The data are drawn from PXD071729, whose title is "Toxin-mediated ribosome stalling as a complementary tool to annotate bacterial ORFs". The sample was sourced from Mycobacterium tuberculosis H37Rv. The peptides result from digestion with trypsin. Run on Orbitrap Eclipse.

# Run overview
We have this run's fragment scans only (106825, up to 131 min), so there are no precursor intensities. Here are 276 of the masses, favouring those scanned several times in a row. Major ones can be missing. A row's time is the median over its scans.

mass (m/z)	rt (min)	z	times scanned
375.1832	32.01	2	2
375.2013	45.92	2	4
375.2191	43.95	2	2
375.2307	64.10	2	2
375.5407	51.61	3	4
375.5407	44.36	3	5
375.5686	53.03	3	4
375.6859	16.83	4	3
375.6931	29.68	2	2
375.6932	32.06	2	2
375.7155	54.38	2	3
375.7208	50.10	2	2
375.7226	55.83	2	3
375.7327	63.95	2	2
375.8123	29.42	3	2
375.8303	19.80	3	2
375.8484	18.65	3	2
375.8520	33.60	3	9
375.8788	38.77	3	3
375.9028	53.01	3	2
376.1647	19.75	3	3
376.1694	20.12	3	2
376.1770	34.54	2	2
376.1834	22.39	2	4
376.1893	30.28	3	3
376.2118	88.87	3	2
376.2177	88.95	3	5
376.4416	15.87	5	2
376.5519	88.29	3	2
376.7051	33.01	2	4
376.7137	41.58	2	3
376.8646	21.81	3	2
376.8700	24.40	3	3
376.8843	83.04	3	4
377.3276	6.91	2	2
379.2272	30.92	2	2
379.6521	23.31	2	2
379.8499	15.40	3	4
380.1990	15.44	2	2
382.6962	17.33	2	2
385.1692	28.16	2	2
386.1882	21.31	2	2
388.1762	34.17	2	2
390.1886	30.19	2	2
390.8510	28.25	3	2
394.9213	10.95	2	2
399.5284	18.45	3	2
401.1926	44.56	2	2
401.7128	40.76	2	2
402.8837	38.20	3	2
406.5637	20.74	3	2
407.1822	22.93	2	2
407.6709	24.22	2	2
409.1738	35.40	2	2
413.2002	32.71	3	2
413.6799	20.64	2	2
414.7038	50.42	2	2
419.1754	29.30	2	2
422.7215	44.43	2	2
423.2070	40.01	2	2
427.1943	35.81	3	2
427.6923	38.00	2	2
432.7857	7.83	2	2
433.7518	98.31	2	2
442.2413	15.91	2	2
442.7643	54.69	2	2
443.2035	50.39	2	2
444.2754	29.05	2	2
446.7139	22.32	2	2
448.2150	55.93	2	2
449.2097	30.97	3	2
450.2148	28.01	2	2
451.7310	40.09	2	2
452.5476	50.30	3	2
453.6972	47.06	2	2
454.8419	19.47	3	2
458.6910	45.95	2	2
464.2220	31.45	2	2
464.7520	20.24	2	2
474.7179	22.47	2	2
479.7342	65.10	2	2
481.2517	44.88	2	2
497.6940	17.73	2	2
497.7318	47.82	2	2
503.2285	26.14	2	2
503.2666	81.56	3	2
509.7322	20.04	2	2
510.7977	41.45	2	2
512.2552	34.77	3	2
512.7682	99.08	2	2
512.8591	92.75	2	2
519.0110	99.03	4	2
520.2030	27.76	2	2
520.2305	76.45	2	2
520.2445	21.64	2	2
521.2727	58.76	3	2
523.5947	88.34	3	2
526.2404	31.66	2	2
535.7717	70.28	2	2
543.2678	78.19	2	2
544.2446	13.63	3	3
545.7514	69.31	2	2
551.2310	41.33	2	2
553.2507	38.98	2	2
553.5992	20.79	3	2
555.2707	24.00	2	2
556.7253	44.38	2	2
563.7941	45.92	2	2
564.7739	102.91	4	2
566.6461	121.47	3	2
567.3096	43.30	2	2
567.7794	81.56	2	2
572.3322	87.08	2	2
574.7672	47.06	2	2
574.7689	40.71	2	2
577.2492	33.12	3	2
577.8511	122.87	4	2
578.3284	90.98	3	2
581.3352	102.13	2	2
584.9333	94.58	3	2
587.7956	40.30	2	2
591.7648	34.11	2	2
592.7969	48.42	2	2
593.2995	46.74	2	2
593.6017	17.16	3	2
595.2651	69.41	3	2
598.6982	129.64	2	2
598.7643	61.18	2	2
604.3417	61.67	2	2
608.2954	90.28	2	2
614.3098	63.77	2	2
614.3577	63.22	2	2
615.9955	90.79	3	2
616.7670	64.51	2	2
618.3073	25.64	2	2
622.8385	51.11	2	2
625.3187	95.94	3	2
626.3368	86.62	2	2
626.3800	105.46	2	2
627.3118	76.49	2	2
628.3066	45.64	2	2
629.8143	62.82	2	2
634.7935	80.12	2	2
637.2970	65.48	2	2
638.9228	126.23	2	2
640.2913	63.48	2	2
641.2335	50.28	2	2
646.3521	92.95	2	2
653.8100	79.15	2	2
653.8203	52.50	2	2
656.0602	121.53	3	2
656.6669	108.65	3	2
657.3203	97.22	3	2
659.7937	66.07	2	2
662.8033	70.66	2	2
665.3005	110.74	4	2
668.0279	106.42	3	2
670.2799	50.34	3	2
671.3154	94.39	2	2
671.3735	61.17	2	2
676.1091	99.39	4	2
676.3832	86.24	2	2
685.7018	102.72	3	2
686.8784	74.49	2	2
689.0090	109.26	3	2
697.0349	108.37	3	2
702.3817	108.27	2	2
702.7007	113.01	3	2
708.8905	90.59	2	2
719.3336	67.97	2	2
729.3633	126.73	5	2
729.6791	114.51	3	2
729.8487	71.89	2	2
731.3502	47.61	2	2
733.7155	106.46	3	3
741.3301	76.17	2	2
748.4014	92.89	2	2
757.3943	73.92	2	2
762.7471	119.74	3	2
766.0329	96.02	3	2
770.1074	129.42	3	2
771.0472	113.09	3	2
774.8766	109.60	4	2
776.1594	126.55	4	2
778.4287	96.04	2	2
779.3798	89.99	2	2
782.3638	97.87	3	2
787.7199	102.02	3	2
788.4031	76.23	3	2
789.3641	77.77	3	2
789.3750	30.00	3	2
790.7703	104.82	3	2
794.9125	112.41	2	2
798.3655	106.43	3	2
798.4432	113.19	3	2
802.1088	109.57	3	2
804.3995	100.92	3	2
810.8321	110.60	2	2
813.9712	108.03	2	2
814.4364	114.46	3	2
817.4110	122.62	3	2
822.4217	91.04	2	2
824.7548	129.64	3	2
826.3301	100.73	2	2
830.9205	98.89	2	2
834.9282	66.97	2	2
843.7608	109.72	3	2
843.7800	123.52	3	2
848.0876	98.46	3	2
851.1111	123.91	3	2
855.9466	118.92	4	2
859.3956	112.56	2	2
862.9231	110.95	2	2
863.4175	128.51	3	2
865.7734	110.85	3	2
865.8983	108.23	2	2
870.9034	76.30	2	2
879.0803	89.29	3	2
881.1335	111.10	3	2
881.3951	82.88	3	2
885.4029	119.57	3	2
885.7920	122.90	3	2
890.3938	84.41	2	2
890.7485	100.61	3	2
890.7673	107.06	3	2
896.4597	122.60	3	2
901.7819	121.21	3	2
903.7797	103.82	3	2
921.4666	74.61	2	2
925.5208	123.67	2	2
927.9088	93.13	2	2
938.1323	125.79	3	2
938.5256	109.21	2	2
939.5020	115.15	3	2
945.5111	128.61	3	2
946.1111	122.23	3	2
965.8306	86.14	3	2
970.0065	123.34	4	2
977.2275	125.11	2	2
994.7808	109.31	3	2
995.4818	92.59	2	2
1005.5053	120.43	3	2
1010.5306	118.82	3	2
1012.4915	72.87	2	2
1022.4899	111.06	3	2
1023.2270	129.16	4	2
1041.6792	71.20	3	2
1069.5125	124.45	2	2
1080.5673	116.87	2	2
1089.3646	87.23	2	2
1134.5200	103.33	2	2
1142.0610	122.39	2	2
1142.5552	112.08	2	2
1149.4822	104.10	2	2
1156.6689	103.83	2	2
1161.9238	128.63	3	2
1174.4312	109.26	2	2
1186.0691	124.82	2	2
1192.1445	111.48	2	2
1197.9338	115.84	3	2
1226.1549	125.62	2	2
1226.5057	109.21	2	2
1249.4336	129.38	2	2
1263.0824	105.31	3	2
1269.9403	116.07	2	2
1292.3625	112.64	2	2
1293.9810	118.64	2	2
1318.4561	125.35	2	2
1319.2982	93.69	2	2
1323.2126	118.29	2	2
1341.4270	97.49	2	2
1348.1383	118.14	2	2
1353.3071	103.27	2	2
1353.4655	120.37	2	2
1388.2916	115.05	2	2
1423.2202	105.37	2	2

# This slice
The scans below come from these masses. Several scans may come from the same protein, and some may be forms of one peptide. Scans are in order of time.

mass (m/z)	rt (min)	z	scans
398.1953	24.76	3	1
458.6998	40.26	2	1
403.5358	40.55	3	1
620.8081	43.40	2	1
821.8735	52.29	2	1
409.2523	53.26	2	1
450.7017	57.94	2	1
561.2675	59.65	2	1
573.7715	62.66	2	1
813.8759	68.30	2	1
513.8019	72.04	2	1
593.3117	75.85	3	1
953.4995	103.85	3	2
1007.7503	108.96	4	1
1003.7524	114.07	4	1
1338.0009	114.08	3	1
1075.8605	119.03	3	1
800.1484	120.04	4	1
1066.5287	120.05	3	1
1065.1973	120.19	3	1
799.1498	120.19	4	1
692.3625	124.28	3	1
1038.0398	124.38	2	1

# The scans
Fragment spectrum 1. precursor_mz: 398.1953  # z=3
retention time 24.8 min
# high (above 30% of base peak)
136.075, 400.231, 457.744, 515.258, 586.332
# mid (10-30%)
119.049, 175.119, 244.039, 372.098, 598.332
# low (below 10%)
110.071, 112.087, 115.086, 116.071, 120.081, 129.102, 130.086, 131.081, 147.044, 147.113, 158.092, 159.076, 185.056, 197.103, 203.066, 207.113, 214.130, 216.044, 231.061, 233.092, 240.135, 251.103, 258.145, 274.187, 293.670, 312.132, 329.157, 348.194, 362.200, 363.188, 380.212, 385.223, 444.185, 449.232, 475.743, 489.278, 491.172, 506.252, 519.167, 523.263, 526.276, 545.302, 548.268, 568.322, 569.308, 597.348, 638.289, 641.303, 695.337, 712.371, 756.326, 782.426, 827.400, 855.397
Likeliest peptide: YDDGRPSQVR [0.99]
Peak assignments: 112.087 [imm R-NH3], 136.075 [imm Y], 158.092 [y1-NH3], 175.119 [y1], 203.066 [int. DD-CO], 214.130 [int. GR], 231.061 [int. DD], 251.103 [a2], 274.187 [y2], 293.670 [y5++], 329.157 [int. DGR], 385.223 [y3-NH3], 400.231 [y7++], 444.185 [int. DDGR], 449.232 [y8-NH3++], 457.744 [y8++], 489.278 [y4], 506.252 [y9-H2O++], 515.258 [y9++], 568.322 [y5-H2O], 569.308 [y5-NH3], 586.332 [y5], 782.426 [y7-NH3]

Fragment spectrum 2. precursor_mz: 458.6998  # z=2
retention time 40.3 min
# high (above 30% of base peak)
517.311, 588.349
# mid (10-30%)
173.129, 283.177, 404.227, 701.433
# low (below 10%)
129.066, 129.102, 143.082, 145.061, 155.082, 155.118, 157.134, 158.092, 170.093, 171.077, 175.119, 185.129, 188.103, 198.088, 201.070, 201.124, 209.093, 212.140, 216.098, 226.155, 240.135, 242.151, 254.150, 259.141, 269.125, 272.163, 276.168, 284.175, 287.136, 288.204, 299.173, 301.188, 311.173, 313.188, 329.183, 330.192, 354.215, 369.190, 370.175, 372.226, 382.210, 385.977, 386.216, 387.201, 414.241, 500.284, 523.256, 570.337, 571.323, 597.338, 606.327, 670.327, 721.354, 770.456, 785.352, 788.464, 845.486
Likeliest peptide: MDFAM(ox)SAK [0.90]
Peak assignments: 129.102 [y1-H2O], 201.124 [y2-NH3], 523.256 [y5], 606.327 [y6-CH4SO], 670.327 [y6], 721.354 [y7-CH4SO], 785.352 [y7]

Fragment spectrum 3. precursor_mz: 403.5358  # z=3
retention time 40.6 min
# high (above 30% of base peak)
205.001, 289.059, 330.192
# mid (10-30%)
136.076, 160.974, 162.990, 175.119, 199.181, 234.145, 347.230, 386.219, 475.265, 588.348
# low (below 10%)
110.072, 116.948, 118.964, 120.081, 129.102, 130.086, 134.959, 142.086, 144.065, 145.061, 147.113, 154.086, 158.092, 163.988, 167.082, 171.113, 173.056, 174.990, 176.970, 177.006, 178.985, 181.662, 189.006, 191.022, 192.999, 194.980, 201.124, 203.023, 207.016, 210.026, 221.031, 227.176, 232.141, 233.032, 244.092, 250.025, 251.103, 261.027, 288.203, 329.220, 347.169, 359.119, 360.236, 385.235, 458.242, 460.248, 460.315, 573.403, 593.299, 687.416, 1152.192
Likeliest peptide: DGADYVIN(deam)GRK [0.90]
Peak assignments: 129.102 [y1-H2O], 130.086 [y1-NH3], 136.076 [imm Y], 145.061 [a2], 147.113 [y1], 173.056 [b2], 244.092 [b3], 359.119 [b4], 360.236 [y3], 458.242 [y4-NH3], 475.265 [y4], 588.348 [y5], 687.416 [y6]

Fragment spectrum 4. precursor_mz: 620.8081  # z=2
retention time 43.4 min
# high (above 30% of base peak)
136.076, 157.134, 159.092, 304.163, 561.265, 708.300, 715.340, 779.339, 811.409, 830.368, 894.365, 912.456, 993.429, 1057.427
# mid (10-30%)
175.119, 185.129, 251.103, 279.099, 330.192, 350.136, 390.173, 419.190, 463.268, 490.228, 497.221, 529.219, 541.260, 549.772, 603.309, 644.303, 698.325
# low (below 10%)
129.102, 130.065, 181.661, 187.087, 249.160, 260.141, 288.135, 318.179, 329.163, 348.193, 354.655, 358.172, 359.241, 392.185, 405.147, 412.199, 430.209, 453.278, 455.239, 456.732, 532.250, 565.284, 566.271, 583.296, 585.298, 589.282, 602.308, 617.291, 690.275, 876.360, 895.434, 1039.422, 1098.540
Likeliest peptide: AAWTIDQHGNK [0.99]
Peak assignments: 129.102 [y1-H2O], 159.092 [imm W], 318.179 [y3], 329.163 [b3], 412.199 [b4-H2O], 430.209 [b4], 455.239 [y4], 456.732 [y8++], 541.260 [y9-NH3++], 549.772 [y9++], 566.271 [y5-NH3], 583.296 [y5], 585.298 [y10++], 698.325 [y6], 811.409 [y7], 895.434 [y8-NH3], 912.456 [y8], 1098.540 [y9]
Probable co-eluting peptide: ALYDAM(ox)AADER/2 at m/z 621.28, with 175.119 [y1], 185.129 [b2], 304.163 [y2], 348.193 [b3], 419.190 [y3], 490.228 [y4], 561.265 [y5], 708.300 [y6], 779.339 [y7], 894.365 [y8], 1057.427 [y9]

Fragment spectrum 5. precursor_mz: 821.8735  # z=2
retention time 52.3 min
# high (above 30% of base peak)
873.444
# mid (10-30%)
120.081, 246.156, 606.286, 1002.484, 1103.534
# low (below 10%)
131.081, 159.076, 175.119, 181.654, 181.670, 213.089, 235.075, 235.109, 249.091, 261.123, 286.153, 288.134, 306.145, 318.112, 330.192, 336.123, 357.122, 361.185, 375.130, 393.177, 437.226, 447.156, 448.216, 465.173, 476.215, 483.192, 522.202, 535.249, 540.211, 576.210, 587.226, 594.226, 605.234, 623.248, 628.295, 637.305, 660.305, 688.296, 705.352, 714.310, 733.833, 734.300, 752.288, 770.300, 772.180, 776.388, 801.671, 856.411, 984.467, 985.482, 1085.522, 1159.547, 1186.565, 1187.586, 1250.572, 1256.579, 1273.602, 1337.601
Likeliest peptide: SAFSM(ox)TEPAVASSDAR [0.99]
Peak assignments: 120.081 [imm F], 131.081 [a2], 159.076 [b2], 175.119 [y1], 235.075 [int. SM(ox)], 235.109 [int. FS], 246.156 [y2], 249.091 [int. M(ox)T], 288.134 [b3-H2O], 306.145 [b3], 318.112 [int. SM(ox)T-H2O], 336.123 [int. SM(ox)T], 361.185 [y3], 393.177 [b4], 437.226 [y9++], 448.216 [y4], 476.215 [b5-CH4SO], 483.192 [int. FSM(ox)T], 522.202 [b5-H2O], 535.249 [y5], 540.211 [b5], 606.286 [y6], 623.248 [b6-H2O], 660.305 [y13-H2O++], 705.352 [y7], 733.833 [y14-H2O++], 752.288 [b7-H2O], 770.300 [b7], 776.388 [y8], 856.411 [y9-NH3], 873.444 [y9], 984.467 [y10-H2O], 1002.484 [y10], 1085.522 [y11-H2O], 1103.534 [y11], 1186.565 [y12-CH4SO], 1250.572 [y12], 1273.602 [y13-CH4SO], 1337.601 [y13]

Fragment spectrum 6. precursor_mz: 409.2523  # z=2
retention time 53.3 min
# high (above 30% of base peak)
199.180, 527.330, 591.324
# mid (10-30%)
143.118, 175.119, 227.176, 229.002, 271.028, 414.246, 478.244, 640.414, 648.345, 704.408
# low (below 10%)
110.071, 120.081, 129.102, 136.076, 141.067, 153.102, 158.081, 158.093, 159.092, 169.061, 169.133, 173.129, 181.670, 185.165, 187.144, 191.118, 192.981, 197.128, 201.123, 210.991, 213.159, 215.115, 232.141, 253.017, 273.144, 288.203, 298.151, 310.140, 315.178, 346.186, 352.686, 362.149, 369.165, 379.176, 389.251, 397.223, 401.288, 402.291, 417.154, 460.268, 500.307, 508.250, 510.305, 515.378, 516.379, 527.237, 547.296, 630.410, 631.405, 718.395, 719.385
Likeliest peptide: ILIVM(ox)GR [0.99]
Peak assignments: 158.093 [y1-NH3], 175.119 [y1], 199.180 [a2], 215.115 [y2-NH3], 227.176 [b2], 232.141 [y2], 315.178 [y3-CH4SO], 362.149 [y3-NH3], 379.176 [y3], 414.246 [y4-CH4SO], 478.244 [y4], 527.330 [y5-CH4SO], 591.324 [y5], 640.414 [y6-CH4SO], 704.408 [y6]

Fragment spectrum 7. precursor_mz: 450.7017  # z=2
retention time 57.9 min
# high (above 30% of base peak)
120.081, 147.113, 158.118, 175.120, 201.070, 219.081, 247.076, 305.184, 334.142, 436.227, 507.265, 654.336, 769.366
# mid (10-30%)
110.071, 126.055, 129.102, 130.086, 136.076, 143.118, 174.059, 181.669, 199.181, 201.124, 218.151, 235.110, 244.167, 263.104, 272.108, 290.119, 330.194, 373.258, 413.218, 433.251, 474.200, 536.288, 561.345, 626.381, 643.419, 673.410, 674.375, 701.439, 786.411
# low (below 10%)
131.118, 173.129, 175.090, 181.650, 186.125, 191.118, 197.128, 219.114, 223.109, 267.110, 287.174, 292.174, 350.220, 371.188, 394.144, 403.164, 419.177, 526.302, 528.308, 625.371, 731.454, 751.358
Relative to scan 2, the neutral mass is about 16.00 Da lighter. Moved by the same mass: scan 2's y5 to 507.265, y6 to 654.336, y7 to 769.366.
Likeliest peptide: MDFAMSAK [0.99]
Peak assignments: 120.081 [imm F], 129.102 [y1-H2O], 130.086 [y1-NH3], 147.113 [y1], 191.118 [int. FA-CO], 201.124 [y2-NH3], 218.151 [y2], 219.081 [a2], 219.114 [int. FA], 235.110 [int. DF-CO], 247.076 [b2], 263.104 [int. DF], 272.108 [int. AMS-H2O], 287.174 [y3-H2O], 290.119 [int. AMS], 305.184 [y3], 334.142 [int. DFA], 394.144 [b3], 436.227 [y4], 507.265 [y5], 654.336 [y6], 751.358 [y7-H2O], 769.366 [y7]

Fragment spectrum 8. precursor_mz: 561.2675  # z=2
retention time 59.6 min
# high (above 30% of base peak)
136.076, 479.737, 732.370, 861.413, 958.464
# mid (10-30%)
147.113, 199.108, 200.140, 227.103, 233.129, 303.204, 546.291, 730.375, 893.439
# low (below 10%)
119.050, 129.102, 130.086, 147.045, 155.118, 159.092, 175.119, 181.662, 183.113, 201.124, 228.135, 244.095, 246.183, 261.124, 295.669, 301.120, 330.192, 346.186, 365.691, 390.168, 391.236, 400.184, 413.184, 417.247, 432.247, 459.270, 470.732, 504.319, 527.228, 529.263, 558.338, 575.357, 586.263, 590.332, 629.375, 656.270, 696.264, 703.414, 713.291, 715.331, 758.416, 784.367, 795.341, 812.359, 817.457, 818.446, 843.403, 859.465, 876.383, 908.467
Likeliest peptide: YPEWNEGVK [0.99]
Peak assignments: 129.102 [y1-H2O], 130.086 [y1-NH3], 136.076 [imm Y], 147.113 [y1], 159.092 [imm W], 199.108 [int. PE-CO], 227.103 [int. PE], 233.129 [a2], 244.095 [int. NE], 246.183 [y2], 261.124 [b2], 303.204 [y3], 390.168 [b3], 400.184 [int. NEGV], 413.184 [int. PEW], 432.247 [y4], 470.732 [y8-H2O++], 479.737 [y8++], 527.228 [int. PEWN], 529.263 [y5-NH3], 546.291 [y5], 656.270 [int. PEWNE], 713.291 [int. PEWNEG], 732.370 [y6], 843.403 [y7-H2O], 861.413 [y7], 958.464 [y8]

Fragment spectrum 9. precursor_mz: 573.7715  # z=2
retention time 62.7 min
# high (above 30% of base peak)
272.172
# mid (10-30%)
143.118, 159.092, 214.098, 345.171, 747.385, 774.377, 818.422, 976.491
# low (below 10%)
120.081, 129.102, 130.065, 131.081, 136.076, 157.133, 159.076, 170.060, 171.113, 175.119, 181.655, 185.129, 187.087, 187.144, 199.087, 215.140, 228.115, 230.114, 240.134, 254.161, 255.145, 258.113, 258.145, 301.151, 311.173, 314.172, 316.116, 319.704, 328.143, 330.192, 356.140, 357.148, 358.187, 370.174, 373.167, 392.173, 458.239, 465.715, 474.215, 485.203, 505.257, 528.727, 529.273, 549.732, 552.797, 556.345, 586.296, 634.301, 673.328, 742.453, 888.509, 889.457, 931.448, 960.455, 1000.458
Likeliest peptide: WWTSGAADPR [0.99]
Peak assignments: 159.092 [imm W], 175.119 [y1], 254.161 [y2-H2O], 255.145 [y2-NH3], 272.172 [y2], 345.171 [a2], 370.174 [y3-NH3], 373.167 [b2], 458.239 [y4], 474.215 [b3], 529.273 [y5], 586.296 [y6], 673.328 [y7], 774.377 [y8], 960.455 [y9]
Probable co-eluting peptide: AVSAALEIGC(cam)R/2 at m/z 573.80, with 171.113 [b2], 258.145 [b3], 392.173 [y3], 505.257 [y4], 634.301 [y5], 747.385 [y6], 818.422 [y7], 889.457 [y8], 976.491 [y9]

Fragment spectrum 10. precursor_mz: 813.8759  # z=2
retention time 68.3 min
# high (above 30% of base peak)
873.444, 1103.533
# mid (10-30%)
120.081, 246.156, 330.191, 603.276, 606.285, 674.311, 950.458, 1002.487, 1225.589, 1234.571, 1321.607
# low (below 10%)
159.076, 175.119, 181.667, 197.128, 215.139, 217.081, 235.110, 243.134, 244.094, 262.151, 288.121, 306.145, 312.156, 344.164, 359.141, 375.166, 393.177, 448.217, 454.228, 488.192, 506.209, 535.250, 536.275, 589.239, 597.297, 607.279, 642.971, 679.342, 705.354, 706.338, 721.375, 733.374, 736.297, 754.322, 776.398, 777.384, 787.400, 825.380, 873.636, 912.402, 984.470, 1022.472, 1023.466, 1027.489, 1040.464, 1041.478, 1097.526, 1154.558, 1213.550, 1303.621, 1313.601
Relative to scan 5, this peptide measures about 16.00 Da lighter. Shared peaks include that scan's y4, y5, y6, y7, y8, y9, y10 and y11. Moved by the same mass: scan 5's y12 to 1234.571, y13 to 1321.607.
Likeliest peptide: SAFSMTEPAVASSDAR [0.99]
Peak assignments: 120.081 [imm F], 159.076 [b2], 175.119 [y1], 235.110 [int. FS], 246.156 [y2], 306.145 [b3], 375.166 [b4-H2O], 393.177 [b4], 448.217 [y4], 506.209 [b5-H2O], 535.250 [y5], 606.285 [y6], 705.354 [y7], 736.297 [b7-H2O], 776.398 [y8], 873.444 [y9], 984.470 [y10-H2O], 1002.487 [y10], 1103.533 [y11], 1234.571 [y12], 1321.607 [y13]
Probable co-eluting peptide: GEQDTFYIAPEDSR/2 at m/z 814.37, with 262.151 [y2], 603.276 [y5], 674.311 [y6], 787.400 [y7], 950.458 [y8], 1097.526 [y9], 1313.601 [y11]

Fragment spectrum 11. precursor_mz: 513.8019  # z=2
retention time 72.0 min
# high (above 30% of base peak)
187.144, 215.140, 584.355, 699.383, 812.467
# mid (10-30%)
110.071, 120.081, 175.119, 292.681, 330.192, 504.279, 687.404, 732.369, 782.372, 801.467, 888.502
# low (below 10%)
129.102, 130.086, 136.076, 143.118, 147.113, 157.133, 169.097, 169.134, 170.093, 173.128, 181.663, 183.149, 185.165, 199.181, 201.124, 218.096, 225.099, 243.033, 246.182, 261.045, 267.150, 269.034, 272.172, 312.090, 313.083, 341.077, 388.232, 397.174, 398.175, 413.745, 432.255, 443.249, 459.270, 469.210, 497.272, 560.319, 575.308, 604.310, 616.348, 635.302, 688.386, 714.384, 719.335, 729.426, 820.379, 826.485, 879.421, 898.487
Likeliest peptide: TLLDPVGGVR [0.99]
Peak assignments: 175.119 [y1], 187.144 [a2], 215.140 [b2], 292.681 [y6++], 388.232 [y4], 443.249 [b4], 584.355 [y6], 699.383 [y7], 812.467 [y8]

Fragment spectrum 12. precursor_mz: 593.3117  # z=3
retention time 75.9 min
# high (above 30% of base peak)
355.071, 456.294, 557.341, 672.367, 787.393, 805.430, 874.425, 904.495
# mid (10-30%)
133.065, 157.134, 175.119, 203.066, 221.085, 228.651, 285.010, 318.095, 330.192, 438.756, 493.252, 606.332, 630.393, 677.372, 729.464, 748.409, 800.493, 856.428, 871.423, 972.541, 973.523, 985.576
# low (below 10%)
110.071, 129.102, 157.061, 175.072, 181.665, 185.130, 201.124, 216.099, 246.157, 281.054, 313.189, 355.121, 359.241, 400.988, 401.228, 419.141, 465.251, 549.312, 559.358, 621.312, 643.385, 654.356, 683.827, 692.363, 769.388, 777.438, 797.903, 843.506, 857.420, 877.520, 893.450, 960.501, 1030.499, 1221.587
Likeliest peptide: AIQVHGAAGVSDDTPLAR [0.99]
Peak assignments: 110.071 [imm H], 157.134 [a2], 175.072 [int. SD-CO], 175.119 [y1], 185.130 [b2], 203.066 [int. SD], 228.651 [y4++], 246.157 [y2], 313.189 [b3], 318.095 [int. SDD], 359.241 [y3], 419.141 [int. SDDT], 456.294 [y4], 549.312 [b5], 557.341 [y5], 606.332 [b6], 654.356 [y6-H2O], 672.367 [y6], 677.372 [b7], 683.827 [y14++], 748.409 [b8], 769.388 [y7-H2O], 777.438 [a9], 787.393 [y7], 805.430 [b9], 856.428 [y8-H2O], 874.425 [y8], 904.495 [b10], 973.523 [b11-H2O], 1030.499 [y10], 1221.587 [b13]

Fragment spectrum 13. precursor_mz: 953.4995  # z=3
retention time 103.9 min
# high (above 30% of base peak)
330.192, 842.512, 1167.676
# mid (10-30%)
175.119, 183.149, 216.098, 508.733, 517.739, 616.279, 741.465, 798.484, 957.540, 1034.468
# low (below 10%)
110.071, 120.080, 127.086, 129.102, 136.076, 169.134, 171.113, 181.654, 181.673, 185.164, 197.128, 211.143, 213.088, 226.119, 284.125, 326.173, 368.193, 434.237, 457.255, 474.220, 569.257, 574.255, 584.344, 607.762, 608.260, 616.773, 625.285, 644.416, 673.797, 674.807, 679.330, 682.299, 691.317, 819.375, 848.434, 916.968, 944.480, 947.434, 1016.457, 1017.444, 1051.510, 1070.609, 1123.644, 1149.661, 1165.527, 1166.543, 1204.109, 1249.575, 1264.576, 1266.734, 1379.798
Likeliest peptide: TNPDAAAHQQQSMVLVPIDTPGVTIVR [0.90]
Peak assignments: 110.071 [imm H], 169.134 [int. VP-CO], 175.119 [y1], 183.149 [int. PI-CO], 197.128 [int. VP], 211.143 [int. PI], 213.088 [int. PD], 216.098 [b2], 284.125 [int. PDA], 326.173 [int. PID], 508.733 [b10-H2O++], 517.739 [b10++], 584.344 [y11++], 616.279 [b12-H2O++], 616.773 [b12-NH3++], 625.285 [b12++], 644.416 [y6], 682.299 [b13-NH3++], 741.465 [y7], 842.512 [y8], 957.540 [y9], 1016.457 [b10-H2O], 1017.444 [b10-NH3], 1034.468 [b10], 1070.609 [y10], 1149.661 [y11-H2O], 1167.676 [y11], 1249.575 [b12], 1266.734 [y12]

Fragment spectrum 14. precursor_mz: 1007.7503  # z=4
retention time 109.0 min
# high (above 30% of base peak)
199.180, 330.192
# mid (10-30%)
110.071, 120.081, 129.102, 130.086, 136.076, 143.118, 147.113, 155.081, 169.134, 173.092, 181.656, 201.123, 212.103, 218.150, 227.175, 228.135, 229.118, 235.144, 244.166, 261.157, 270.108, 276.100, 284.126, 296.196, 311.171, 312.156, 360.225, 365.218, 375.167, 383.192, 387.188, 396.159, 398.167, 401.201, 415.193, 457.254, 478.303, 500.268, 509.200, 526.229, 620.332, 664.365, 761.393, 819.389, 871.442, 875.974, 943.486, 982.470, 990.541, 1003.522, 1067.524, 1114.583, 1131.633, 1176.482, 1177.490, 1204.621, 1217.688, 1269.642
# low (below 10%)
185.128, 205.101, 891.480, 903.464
Likeliest peptide: LDTAVQGIEGTYIHAVYYPGENQIQTVM(ox)QQGELFAK [0.90]
Peak assignments: 110.071 [imm H], 120.081 [imm F], 129.102 [y1-H2O], 130.086 [y1-NH3], 136.076 [imm Y], 147.113 [y1], 201.123 [a2], 218.150 [y2], 229.118 [b2], 284.126 [int. PGE], 312.156 [b3-H2O], 365.218 [y3], 375.167 [int. VM(ox)Q], 383.192 [b4-H2O], 387.188 [int. DTAV], 398.167 [int. PGEN], 401.201 [b4], 478.303 [y4], 500.268 [b5], 526.229 [int. PGENQ], 664.365 [y6], 903.464 [y8-NH3], 1003.522 [y9-CH4SO], 1067.524 [y9]

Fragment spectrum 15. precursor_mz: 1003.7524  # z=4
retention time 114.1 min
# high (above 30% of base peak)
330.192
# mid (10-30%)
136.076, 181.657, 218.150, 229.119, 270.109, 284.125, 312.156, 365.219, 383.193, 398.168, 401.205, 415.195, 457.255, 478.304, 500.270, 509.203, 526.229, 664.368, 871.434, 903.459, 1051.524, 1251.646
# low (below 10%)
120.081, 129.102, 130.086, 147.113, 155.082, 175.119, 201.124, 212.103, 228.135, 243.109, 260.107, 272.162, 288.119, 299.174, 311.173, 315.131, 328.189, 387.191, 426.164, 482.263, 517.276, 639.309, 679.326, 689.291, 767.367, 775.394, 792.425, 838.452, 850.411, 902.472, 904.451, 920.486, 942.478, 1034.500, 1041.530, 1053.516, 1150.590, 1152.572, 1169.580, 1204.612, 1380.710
Relative to scan 14, this peptide measures about 15.99 Da lighter. The peaks in common include scan 14's b2, b4, b5, y1, y2, y3, y4 and y6. Moved by the same mass: that scan's y9 to 1051.524.
Likeliest peptide: LDTAVQGIEGTYIHAVYYPGENQIQTVMQQGELFAK [0.90]
Peak assignments: 120.081 [imm F], 129.102 [y1-H2O], 130.086 [y1-NH3], 136.076 [imm Y], 147.113 [y1], 201.124 [a2], 218.150 [y2], 229.119 [b2], 270.109 [int. DTA-H2O], 272.162 [int. TAV], 284.125 [int. PGE], 288.119 [int. DTA], 299.174 [int. AVQ], 312.156 [b3-H2O], 315.131 [int. QGE], 365.219 [y3], 383.193 [b4-H2O], 387.191 [int. DTAV], 398.168 [int. PGEN], 401.205 [b4], 478.304 [y4], 482.263 [b5-H2O], 500.270 [b5], 526.229 [int. PGENQ], 639.309 [int. PGENQI], 664.368 [y6], 775.394 [y7-NH3], 792.425 [y7], 902.472 [y8-H2O], 903.459 [y8-NH3], 920.486 [y8], 1034.500 [y9-NH3], 1051.524 [y9], 1150.590 [y10], 1204.612 [y32+++], 1251.646 [y11]

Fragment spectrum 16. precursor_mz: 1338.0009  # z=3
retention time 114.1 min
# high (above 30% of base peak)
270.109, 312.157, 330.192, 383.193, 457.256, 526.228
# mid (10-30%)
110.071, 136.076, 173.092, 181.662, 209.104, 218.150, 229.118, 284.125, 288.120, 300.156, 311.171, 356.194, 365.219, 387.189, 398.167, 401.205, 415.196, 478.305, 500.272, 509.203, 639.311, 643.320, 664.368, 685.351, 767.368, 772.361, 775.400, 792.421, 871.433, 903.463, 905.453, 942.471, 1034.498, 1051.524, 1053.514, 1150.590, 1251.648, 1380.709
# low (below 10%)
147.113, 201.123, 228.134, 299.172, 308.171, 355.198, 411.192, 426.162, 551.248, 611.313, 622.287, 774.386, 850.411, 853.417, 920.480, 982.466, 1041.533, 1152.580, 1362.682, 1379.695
Same neutral mass as scan 15, at another charge and at about the same time. Recurring here: that scan's y3, y4, y6, y7, y8, y9, y10 and y11.
Likeliest peptide: LDTAVQGIEGTYIHAVYYPGENQIQTVMQQGELFAK [0.90]
Peak assignments: 110.071 [imm H], 136.076 [imm Y], 147.113 [y1], 173.092 [int. TA], 201.123 [a2], 209.104 [int. HA], 218.150 [y2], 228.134 [int. VQ], 229.118 [b2], 270.109 [int. DTA-H2O], 284.125 [int. PGE], 288.120 [int. DTA], 299.172 [int. AVQ], 300.156 [int. GIE], 308.171 [int. HAV], 312.157 [b3-H2O], 356.194 [int. NQI], 365.219 [y3], 383.193 [b4-H2O], 387.189 [int. DTAV], 398.167 [int. PGEN], 401.205 [b4], 478.305 [y4], 500.272 [b5], 526.228 [int. PGENQ], 611.313 [b6-NH3], 639.311 [int. PGENQI], 664.368 [y6], 685.351 [b7], 775.400 [y7-NH3], 792.421 [y7], 903.463 [y8-NH3], 920.480 [y8], 1034.498 [y9-NH3], 1051.524 [y9], 1150.590 [y10], 1251.648 [y11], 1362.682 [y12-NH3], 1379.695 [y12], 1380.709 [y12 M+1]

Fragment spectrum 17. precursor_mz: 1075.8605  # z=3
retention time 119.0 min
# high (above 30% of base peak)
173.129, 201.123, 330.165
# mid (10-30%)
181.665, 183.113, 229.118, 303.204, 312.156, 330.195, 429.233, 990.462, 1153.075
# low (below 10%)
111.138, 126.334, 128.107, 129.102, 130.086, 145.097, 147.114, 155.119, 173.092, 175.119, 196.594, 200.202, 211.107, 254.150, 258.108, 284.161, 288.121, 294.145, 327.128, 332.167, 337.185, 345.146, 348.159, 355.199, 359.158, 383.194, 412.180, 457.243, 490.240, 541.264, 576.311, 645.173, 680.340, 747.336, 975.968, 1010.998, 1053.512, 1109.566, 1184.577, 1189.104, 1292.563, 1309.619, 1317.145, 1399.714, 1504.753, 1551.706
Likeliest peptide: TVEVTADAASIM(ox)AIVADIERYPEW(diox)NEGVK [0.35]
Peak assignments: 129.102 [y1-H2O], 130.086 [y1-NH3], 145.097 [int. TA-CO], 147.114 [y1], 173.092 [int. TA], 173.129 [a2], 183.113 [b2-H2O], 201.123 [b2], 211.107 [int. VE-H2O], 229.118 [int. VE], 258.108 [int. ADA], 288.121 [int. TAD], 303.204 [y3], 312.156 [b3-H2O], 330.165 [b3], 332.167 [int. IM(ox)A], 348.159 [int. SIM(ox)], 359.158 [int. TADA], 429.233 [b4], 747.336 [y6-NH3], 990.462 [y8], 1010.998 [y17++], 1109.566 [b21-H2O++], 1184.577 [y20++], 1309.619 [y10]

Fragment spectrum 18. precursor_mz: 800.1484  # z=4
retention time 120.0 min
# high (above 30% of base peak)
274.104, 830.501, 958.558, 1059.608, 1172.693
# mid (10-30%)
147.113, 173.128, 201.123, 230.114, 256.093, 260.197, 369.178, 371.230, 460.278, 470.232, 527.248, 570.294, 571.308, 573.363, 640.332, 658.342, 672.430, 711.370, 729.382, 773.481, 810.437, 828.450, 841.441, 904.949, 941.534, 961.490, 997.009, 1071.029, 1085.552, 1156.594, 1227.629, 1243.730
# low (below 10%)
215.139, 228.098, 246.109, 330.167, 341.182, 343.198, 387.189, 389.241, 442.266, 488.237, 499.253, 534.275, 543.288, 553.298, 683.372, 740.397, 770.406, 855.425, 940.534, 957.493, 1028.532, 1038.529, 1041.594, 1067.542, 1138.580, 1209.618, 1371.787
Likeliest peptide: TVEVTADAASIM(ox)AIVADIERYPEW(kyn)NEGVK [0.30]
Peak assignments: 147.113 [y1], 173.128 [a2], 201.123 [b2], 330.167 [b3], 904.949 [y15++], 961.490 [y16++], 997.009 [y17++]

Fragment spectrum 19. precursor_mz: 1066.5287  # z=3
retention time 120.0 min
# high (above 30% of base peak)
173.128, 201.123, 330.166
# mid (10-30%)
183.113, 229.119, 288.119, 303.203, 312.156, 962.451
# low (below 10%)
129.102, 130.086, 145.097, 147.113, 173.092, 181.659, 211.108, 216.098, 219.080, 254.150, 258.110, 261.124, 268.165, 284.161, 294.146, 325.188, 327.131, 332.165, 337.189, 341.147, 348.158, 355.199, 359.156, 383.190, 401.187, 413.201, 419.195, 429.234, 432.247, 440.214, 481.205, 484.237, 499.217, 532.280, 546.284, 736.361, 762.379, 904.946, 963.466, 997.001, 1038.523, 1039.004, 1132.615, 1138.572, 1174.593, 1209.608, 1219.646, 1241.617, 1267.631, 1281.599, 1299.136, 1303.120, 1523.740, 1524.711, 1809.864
Against scan 8, the neutral mass is about 2076.04 Da heavier. Recurring here: that scan's y1, y3, y4 and y5.
Likeliest peptide: TVEVTADAASIM(ox)AIVADIERYPEW(kyn)NEGVK [0.90]
Peak assignments: 129.102 [y1-H2O], 130.086 [y1-NH3], 145.097 [int. TA-CO], 147.113 [y1], 173.092 [int. TA], 173.128 [a2], 183.113 [b2-H2O], 201.123 [b2], 211.108 [int. VE-H2O], 219.080 [int. M(ox)A], 229.119 [int. VE], 258.110 [int. ADA], 261.124 [int. YP], 288.119 [int. TAD], 303.203 [y3], 312.156 [b3-H2O], 330.166 [b3], 332.165 [int. IM(ox)A], 348.158 [int. SIM(ox)], 359.156 [int. TADA], 419.195 [int. ASIM(ox)], 429.234 [b4], 432.247 [y4], 546.284 [y5], 736.361 [y6], 762.379 [y12++], 904.946 [y15++], 962.451 [y8], 997.001 [y17++], 1241.617 [y22++], 1299.136 [y23++], 1523.740 [y12]

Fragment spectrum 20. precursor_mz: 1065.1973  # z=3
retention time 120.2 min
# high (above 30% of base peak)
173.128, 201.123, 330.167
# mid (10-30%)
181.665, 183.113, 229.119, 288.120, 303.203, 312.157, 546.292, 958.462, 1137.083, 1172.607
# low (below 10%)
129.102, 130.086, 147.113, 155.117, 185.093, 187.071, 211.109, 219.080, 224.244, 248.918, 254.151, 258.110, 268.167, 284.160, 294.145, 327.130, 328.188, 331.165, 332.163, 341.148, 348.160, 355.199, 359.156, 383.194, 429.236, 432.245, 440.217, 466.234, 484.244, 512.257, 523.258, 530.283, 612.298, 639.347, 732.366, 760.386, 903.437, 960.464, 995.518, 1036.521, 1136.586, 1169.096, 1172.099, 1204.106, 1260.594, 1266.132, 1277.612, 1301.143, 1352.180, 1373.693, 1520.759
Against scan 19, this peptide measures about 3.99 Da lighter. The peaks in common include that scan's b2, b3, b4, y1, y3, y4 and y5. Shifted by that mass, divided by the ion's charge: scan 19's y6 to 732.366, y8 to 958.462, y12++ to 760.386.
Likeliest peptide: TVEVTADAASIM(ox)AIVADIERYPEWNEGVK [0.90]
Peak assignments: 129.102 [y1-H2O], 130.086 [y1-NH3], 147.113 [y1], 173.128 [a2], 183.113 [b2-H2O], 187.071 [int. AD], 201.123 [b2], 211.109 [int. VE-H2O], 219.080 [int. M(ox)A], 229.119 [int. VE], 258.110 [int. ADA], 288.120 [int. TAD], 303.203 [y3], 312.157 [b3-H2O], 328.188 [int. VEV], 330.167 [b3], 332.163 [int. IM(ox)A], 348.160 [int. SIM(ox)], 359.156 [int. TADA], 429.236 [b4], 432.245 [y4], 530.283 [b5], 546.292 [y5], 732.366 [y6], 760.386 [y12++], 958.462 [y8], 1172.099 [y21-CH4SO++], 1172.607 [y21-CH4SO++ M+1], 1204.106 [y21++], 1260.594 [y10-NH3], 1277.612 [y10]

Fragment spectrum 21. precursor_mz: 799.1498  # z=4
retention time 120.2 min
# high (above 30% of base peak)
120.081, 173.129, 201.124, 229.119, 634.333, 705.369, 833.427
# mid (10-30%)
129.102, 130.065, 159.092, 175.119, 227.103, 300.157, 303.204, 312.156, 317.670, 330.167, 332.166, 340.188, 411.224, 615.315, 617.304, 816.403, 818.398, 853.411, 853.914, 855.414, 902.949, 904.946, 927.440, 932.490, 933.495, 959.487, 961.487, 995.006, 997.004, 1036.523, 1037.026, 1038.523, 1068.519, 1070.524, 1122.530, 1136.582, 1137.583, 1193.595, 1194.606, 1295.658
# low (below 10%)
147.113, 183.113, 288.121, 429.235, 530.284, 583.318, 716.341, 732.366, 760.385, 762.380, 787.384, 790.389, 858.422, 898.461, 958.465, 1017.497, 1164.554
Same neutral mass as scan 20, at another charge and at about the same time. The peaks in common include that scan's b3, b4, b5, y1, y3, y6, y8 and y12++.
Likeliest peptide: TVEVTADAASIM(ox)AIVADIERYPEWNEGVK [0.99]
Peak assignments: 129.102 [y1-H2O], 147.113 [y1], 159.092 [imm W], 173.129 [a2], 183.113 [b2-H2O], 201.124 [b2], 288.121 [int. TAD], 300.157 [int. ADI], 303.204 [y3], 312.156 [b3-H2O], 330.167 [b3], 332.166 [int. IM(ox)A], 411.224 [b4-H2O], 429.235 [b4], 530.284 [b5], 583.318 [b6-H2O], 716.341 [b7], 732.366 [y6], 760.385 [y12++], 787.384 [b8], 853.411 [y14++], 853.914 [y14++ M+1], 858.422 [b9], 902.949 [y15++], 927.440 [b10-H2O], 958.465 [y8], 959.487 [y16++], 995.006 [y17++], 1036.523 [y18-CH4SO++], 1037.026 [b20++], 1068.519 [y18++]

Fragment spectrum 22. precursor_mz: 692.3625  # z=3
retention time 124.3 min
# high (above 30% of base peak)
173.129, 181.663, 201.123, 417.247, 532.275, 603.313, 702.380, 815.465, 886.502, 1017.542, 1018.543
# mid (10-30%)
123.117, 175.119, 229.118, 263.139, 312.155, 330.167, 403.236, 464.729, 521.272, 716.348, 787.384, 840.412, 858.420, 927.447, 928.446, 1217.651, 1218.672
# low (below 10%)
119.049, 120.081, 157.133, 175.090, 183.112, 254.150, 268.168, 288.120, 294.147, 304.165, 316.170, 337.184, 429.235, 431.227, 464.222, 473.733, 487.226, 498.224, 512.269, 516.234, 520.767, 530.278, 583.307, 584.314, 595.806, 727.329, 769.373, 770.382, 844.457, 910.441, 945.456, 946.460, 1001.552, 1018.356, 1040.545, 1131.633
Against scan 20, the neutral mass is about 1118.50 Da lighter. The peaks in common include that scan's b2, b3, b4 and b5.
Likeliest peptide: TVEVTADAASIMAIVADIER [0.99]
Peak assignments: 173.129 [a2], 175.119 [y1], 183.112 [b2-H2O], 201.123 [b2], 229.118 [int. VE], 288.120 [int. TAD], 304.165 [y2], 312.155 [b3-H2O], 316.170 [int. IMA], 330.167 [b3], 417.247 [y3], 429.235 [b4], 512.269 [b5-H2O], 530.278 [b5], 532.275 [y4], 583.307 [b6-H2O], 603.313 [y5], 702.380 [y6], 716.348 [b7], 769.373 [b8-H2O], 787.384 [b8], 815.465 [y7], 840.412 [b9-H2O], 858.420 [b9], 886.502 [y8], 927.447 [b10-H2O], 928.446 [b10-H2O M+1], 945.456 [b10], 946.460 [b10 M+1], 1017.542 [y9], 1217.651 [y11]

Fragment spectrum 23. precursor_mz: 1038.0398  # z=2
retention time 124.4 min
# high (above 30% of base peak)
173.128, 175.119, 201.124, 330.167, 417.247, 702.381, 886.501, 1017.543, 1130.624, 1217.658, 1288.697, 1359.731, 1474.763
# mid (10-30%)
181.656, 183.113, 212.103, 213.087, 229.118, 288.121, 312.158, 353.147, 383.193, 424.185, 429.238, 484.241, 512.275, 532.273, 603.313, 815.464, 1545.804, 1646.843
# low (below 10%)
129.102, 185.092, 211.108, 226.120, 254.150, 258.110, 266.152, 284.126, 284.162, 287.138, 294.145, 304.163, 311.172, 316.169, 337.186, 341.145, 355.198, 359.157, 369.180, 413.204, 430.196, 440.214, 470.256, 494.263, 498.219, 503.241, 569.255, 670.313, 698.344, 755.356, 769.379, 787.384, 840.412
Same neutral mass as scan 22, in a different charge state and at about the same time. Shared peaks include that scan's y3, y4, y5, y6, y7, y8, y9 and y11.
Likeliest peptide: TVEVTADAASIMAIVADIER [0.99]
Peak assignments: 173.128 [a2], 175.119 [y1], 183.113 [b2-H2O], 201.124 [b2], 211.108 [int. VE-H2O], 229.118 [int. VE], 258.110 [int. ADA], 287.138 [y2-NH3], 288.121 [int. TAD], 304.163 [y2], 312.158 [b3-H2O], 316.169 [int. IMA], 330.167 [b3], 359.157 [int. TADA], 417.247 [y3], 429.238 [b4], 512.275 [b5-H2O], 532.273 [y4], 603.313 [y5], 698.344 [b7-H2O], 702.381 [y6], 769.379 [b8-H2O], 787.384 [b8], 815.464 [y7], 840.412 [b9-H2O], 886.501 [y8], 1017.543 [y9], 1130.624 [y10], 1217.658 [y11], 1288.697 [y12], 1359.731 [y13], 1474.763 [y14], 1545.804 [y15], 1646.843 [y16]

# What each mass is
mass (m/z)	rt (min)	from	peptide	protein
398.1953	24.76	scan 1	YDDGRPSQVR	TB18.5
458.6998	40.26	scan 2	MDFAM(ox)SAK	fadE2
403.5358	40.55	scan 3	DGADYVIN(deam)GRK	fadE2
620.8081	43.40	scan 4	AAWTIDQHGNK	fadE2
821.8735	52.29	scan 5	SAFSM(ox)TEPAVASSDAR	fadE2
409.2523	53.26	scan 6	ILIVM(ox)GR	fadE2
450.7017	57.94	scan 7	MDFAMSAK	fadE2
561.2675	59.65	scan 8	YPEWNEGVK	TB18.5
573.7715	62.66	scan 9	WWTSGAADPR	fadE2
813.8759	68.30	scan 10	SAFSMTEPAVASSDAR	fadE2
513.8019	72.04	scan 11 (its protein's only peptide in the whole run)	TLLDPVGGVR	darT (rests on one peptide)
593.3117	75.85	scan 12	AIQVHGAAGVSDDTPLAR	fadE2
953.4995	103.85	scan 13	TNPDAAAHQQQSMVLVPIDTPGVTIVR	fadE2
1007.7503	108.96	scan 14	LDTAVQGIEGTYIHAVYYPGENQIQTVM(ox)QQGELFAK	TB18.5
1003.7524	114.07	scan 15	LDTAVQGIEGTYIHAVYYPGENQIQTVMQQGELFAK	TB18.5
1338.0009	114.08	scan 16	LDTAVQGIEGTYIHAVYYPGENQIQTVMQQGELFAK	TB18.5
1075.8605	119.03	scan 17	TVEVTADAASIM(ox)AIVADIERYPEW(diox)NEGVK (only a guess)	TB18.5, if the peptide is right
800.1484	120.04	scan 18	TVEVTADAASIM(ox)AIVADIERYPEW(kyn)NEGVK (only a guess)	TB18.5, if the peptide is right
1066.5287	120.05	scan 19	TVEVTADAASIM(ox)AIVADIERYPEW(kyn)NEGVK	TB18.5
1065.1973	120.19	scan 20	TVEVTADAASIM(ox)AIVADIERYPEWNEGVK	TB18.5
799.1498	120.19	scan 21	TVEVTADAASIM(ox)AIVADIERYPEWNEGVK	TB18.5
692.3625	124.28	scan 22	TVEVTADAASIMAIVADIER	TB18.5
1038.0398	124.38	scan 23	TVEVTADAASIMAIVADIER	TB18.5

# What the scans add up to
- Scans 1, 8, 14, 15, 16, 19, 20, 21, 22 and 23: 5 peptides of Conserved protein TB18.5 (TB18.5, L7N657). These scans cover residues 22-50 and 58-103 of its 161 residues. Scans 17 and 18 may belong here too.
- Scans 2, 3, 4, 5, 6, 7, 9, 10, 12 and 13: 8 peptides of Probable acyl-CoA dehydrogenase FadE2 (fadE2, P96831). These scans cover residues 1-8, 131-146, 155-175, 178-211, 317-327 and 351-368 of its 407 residues.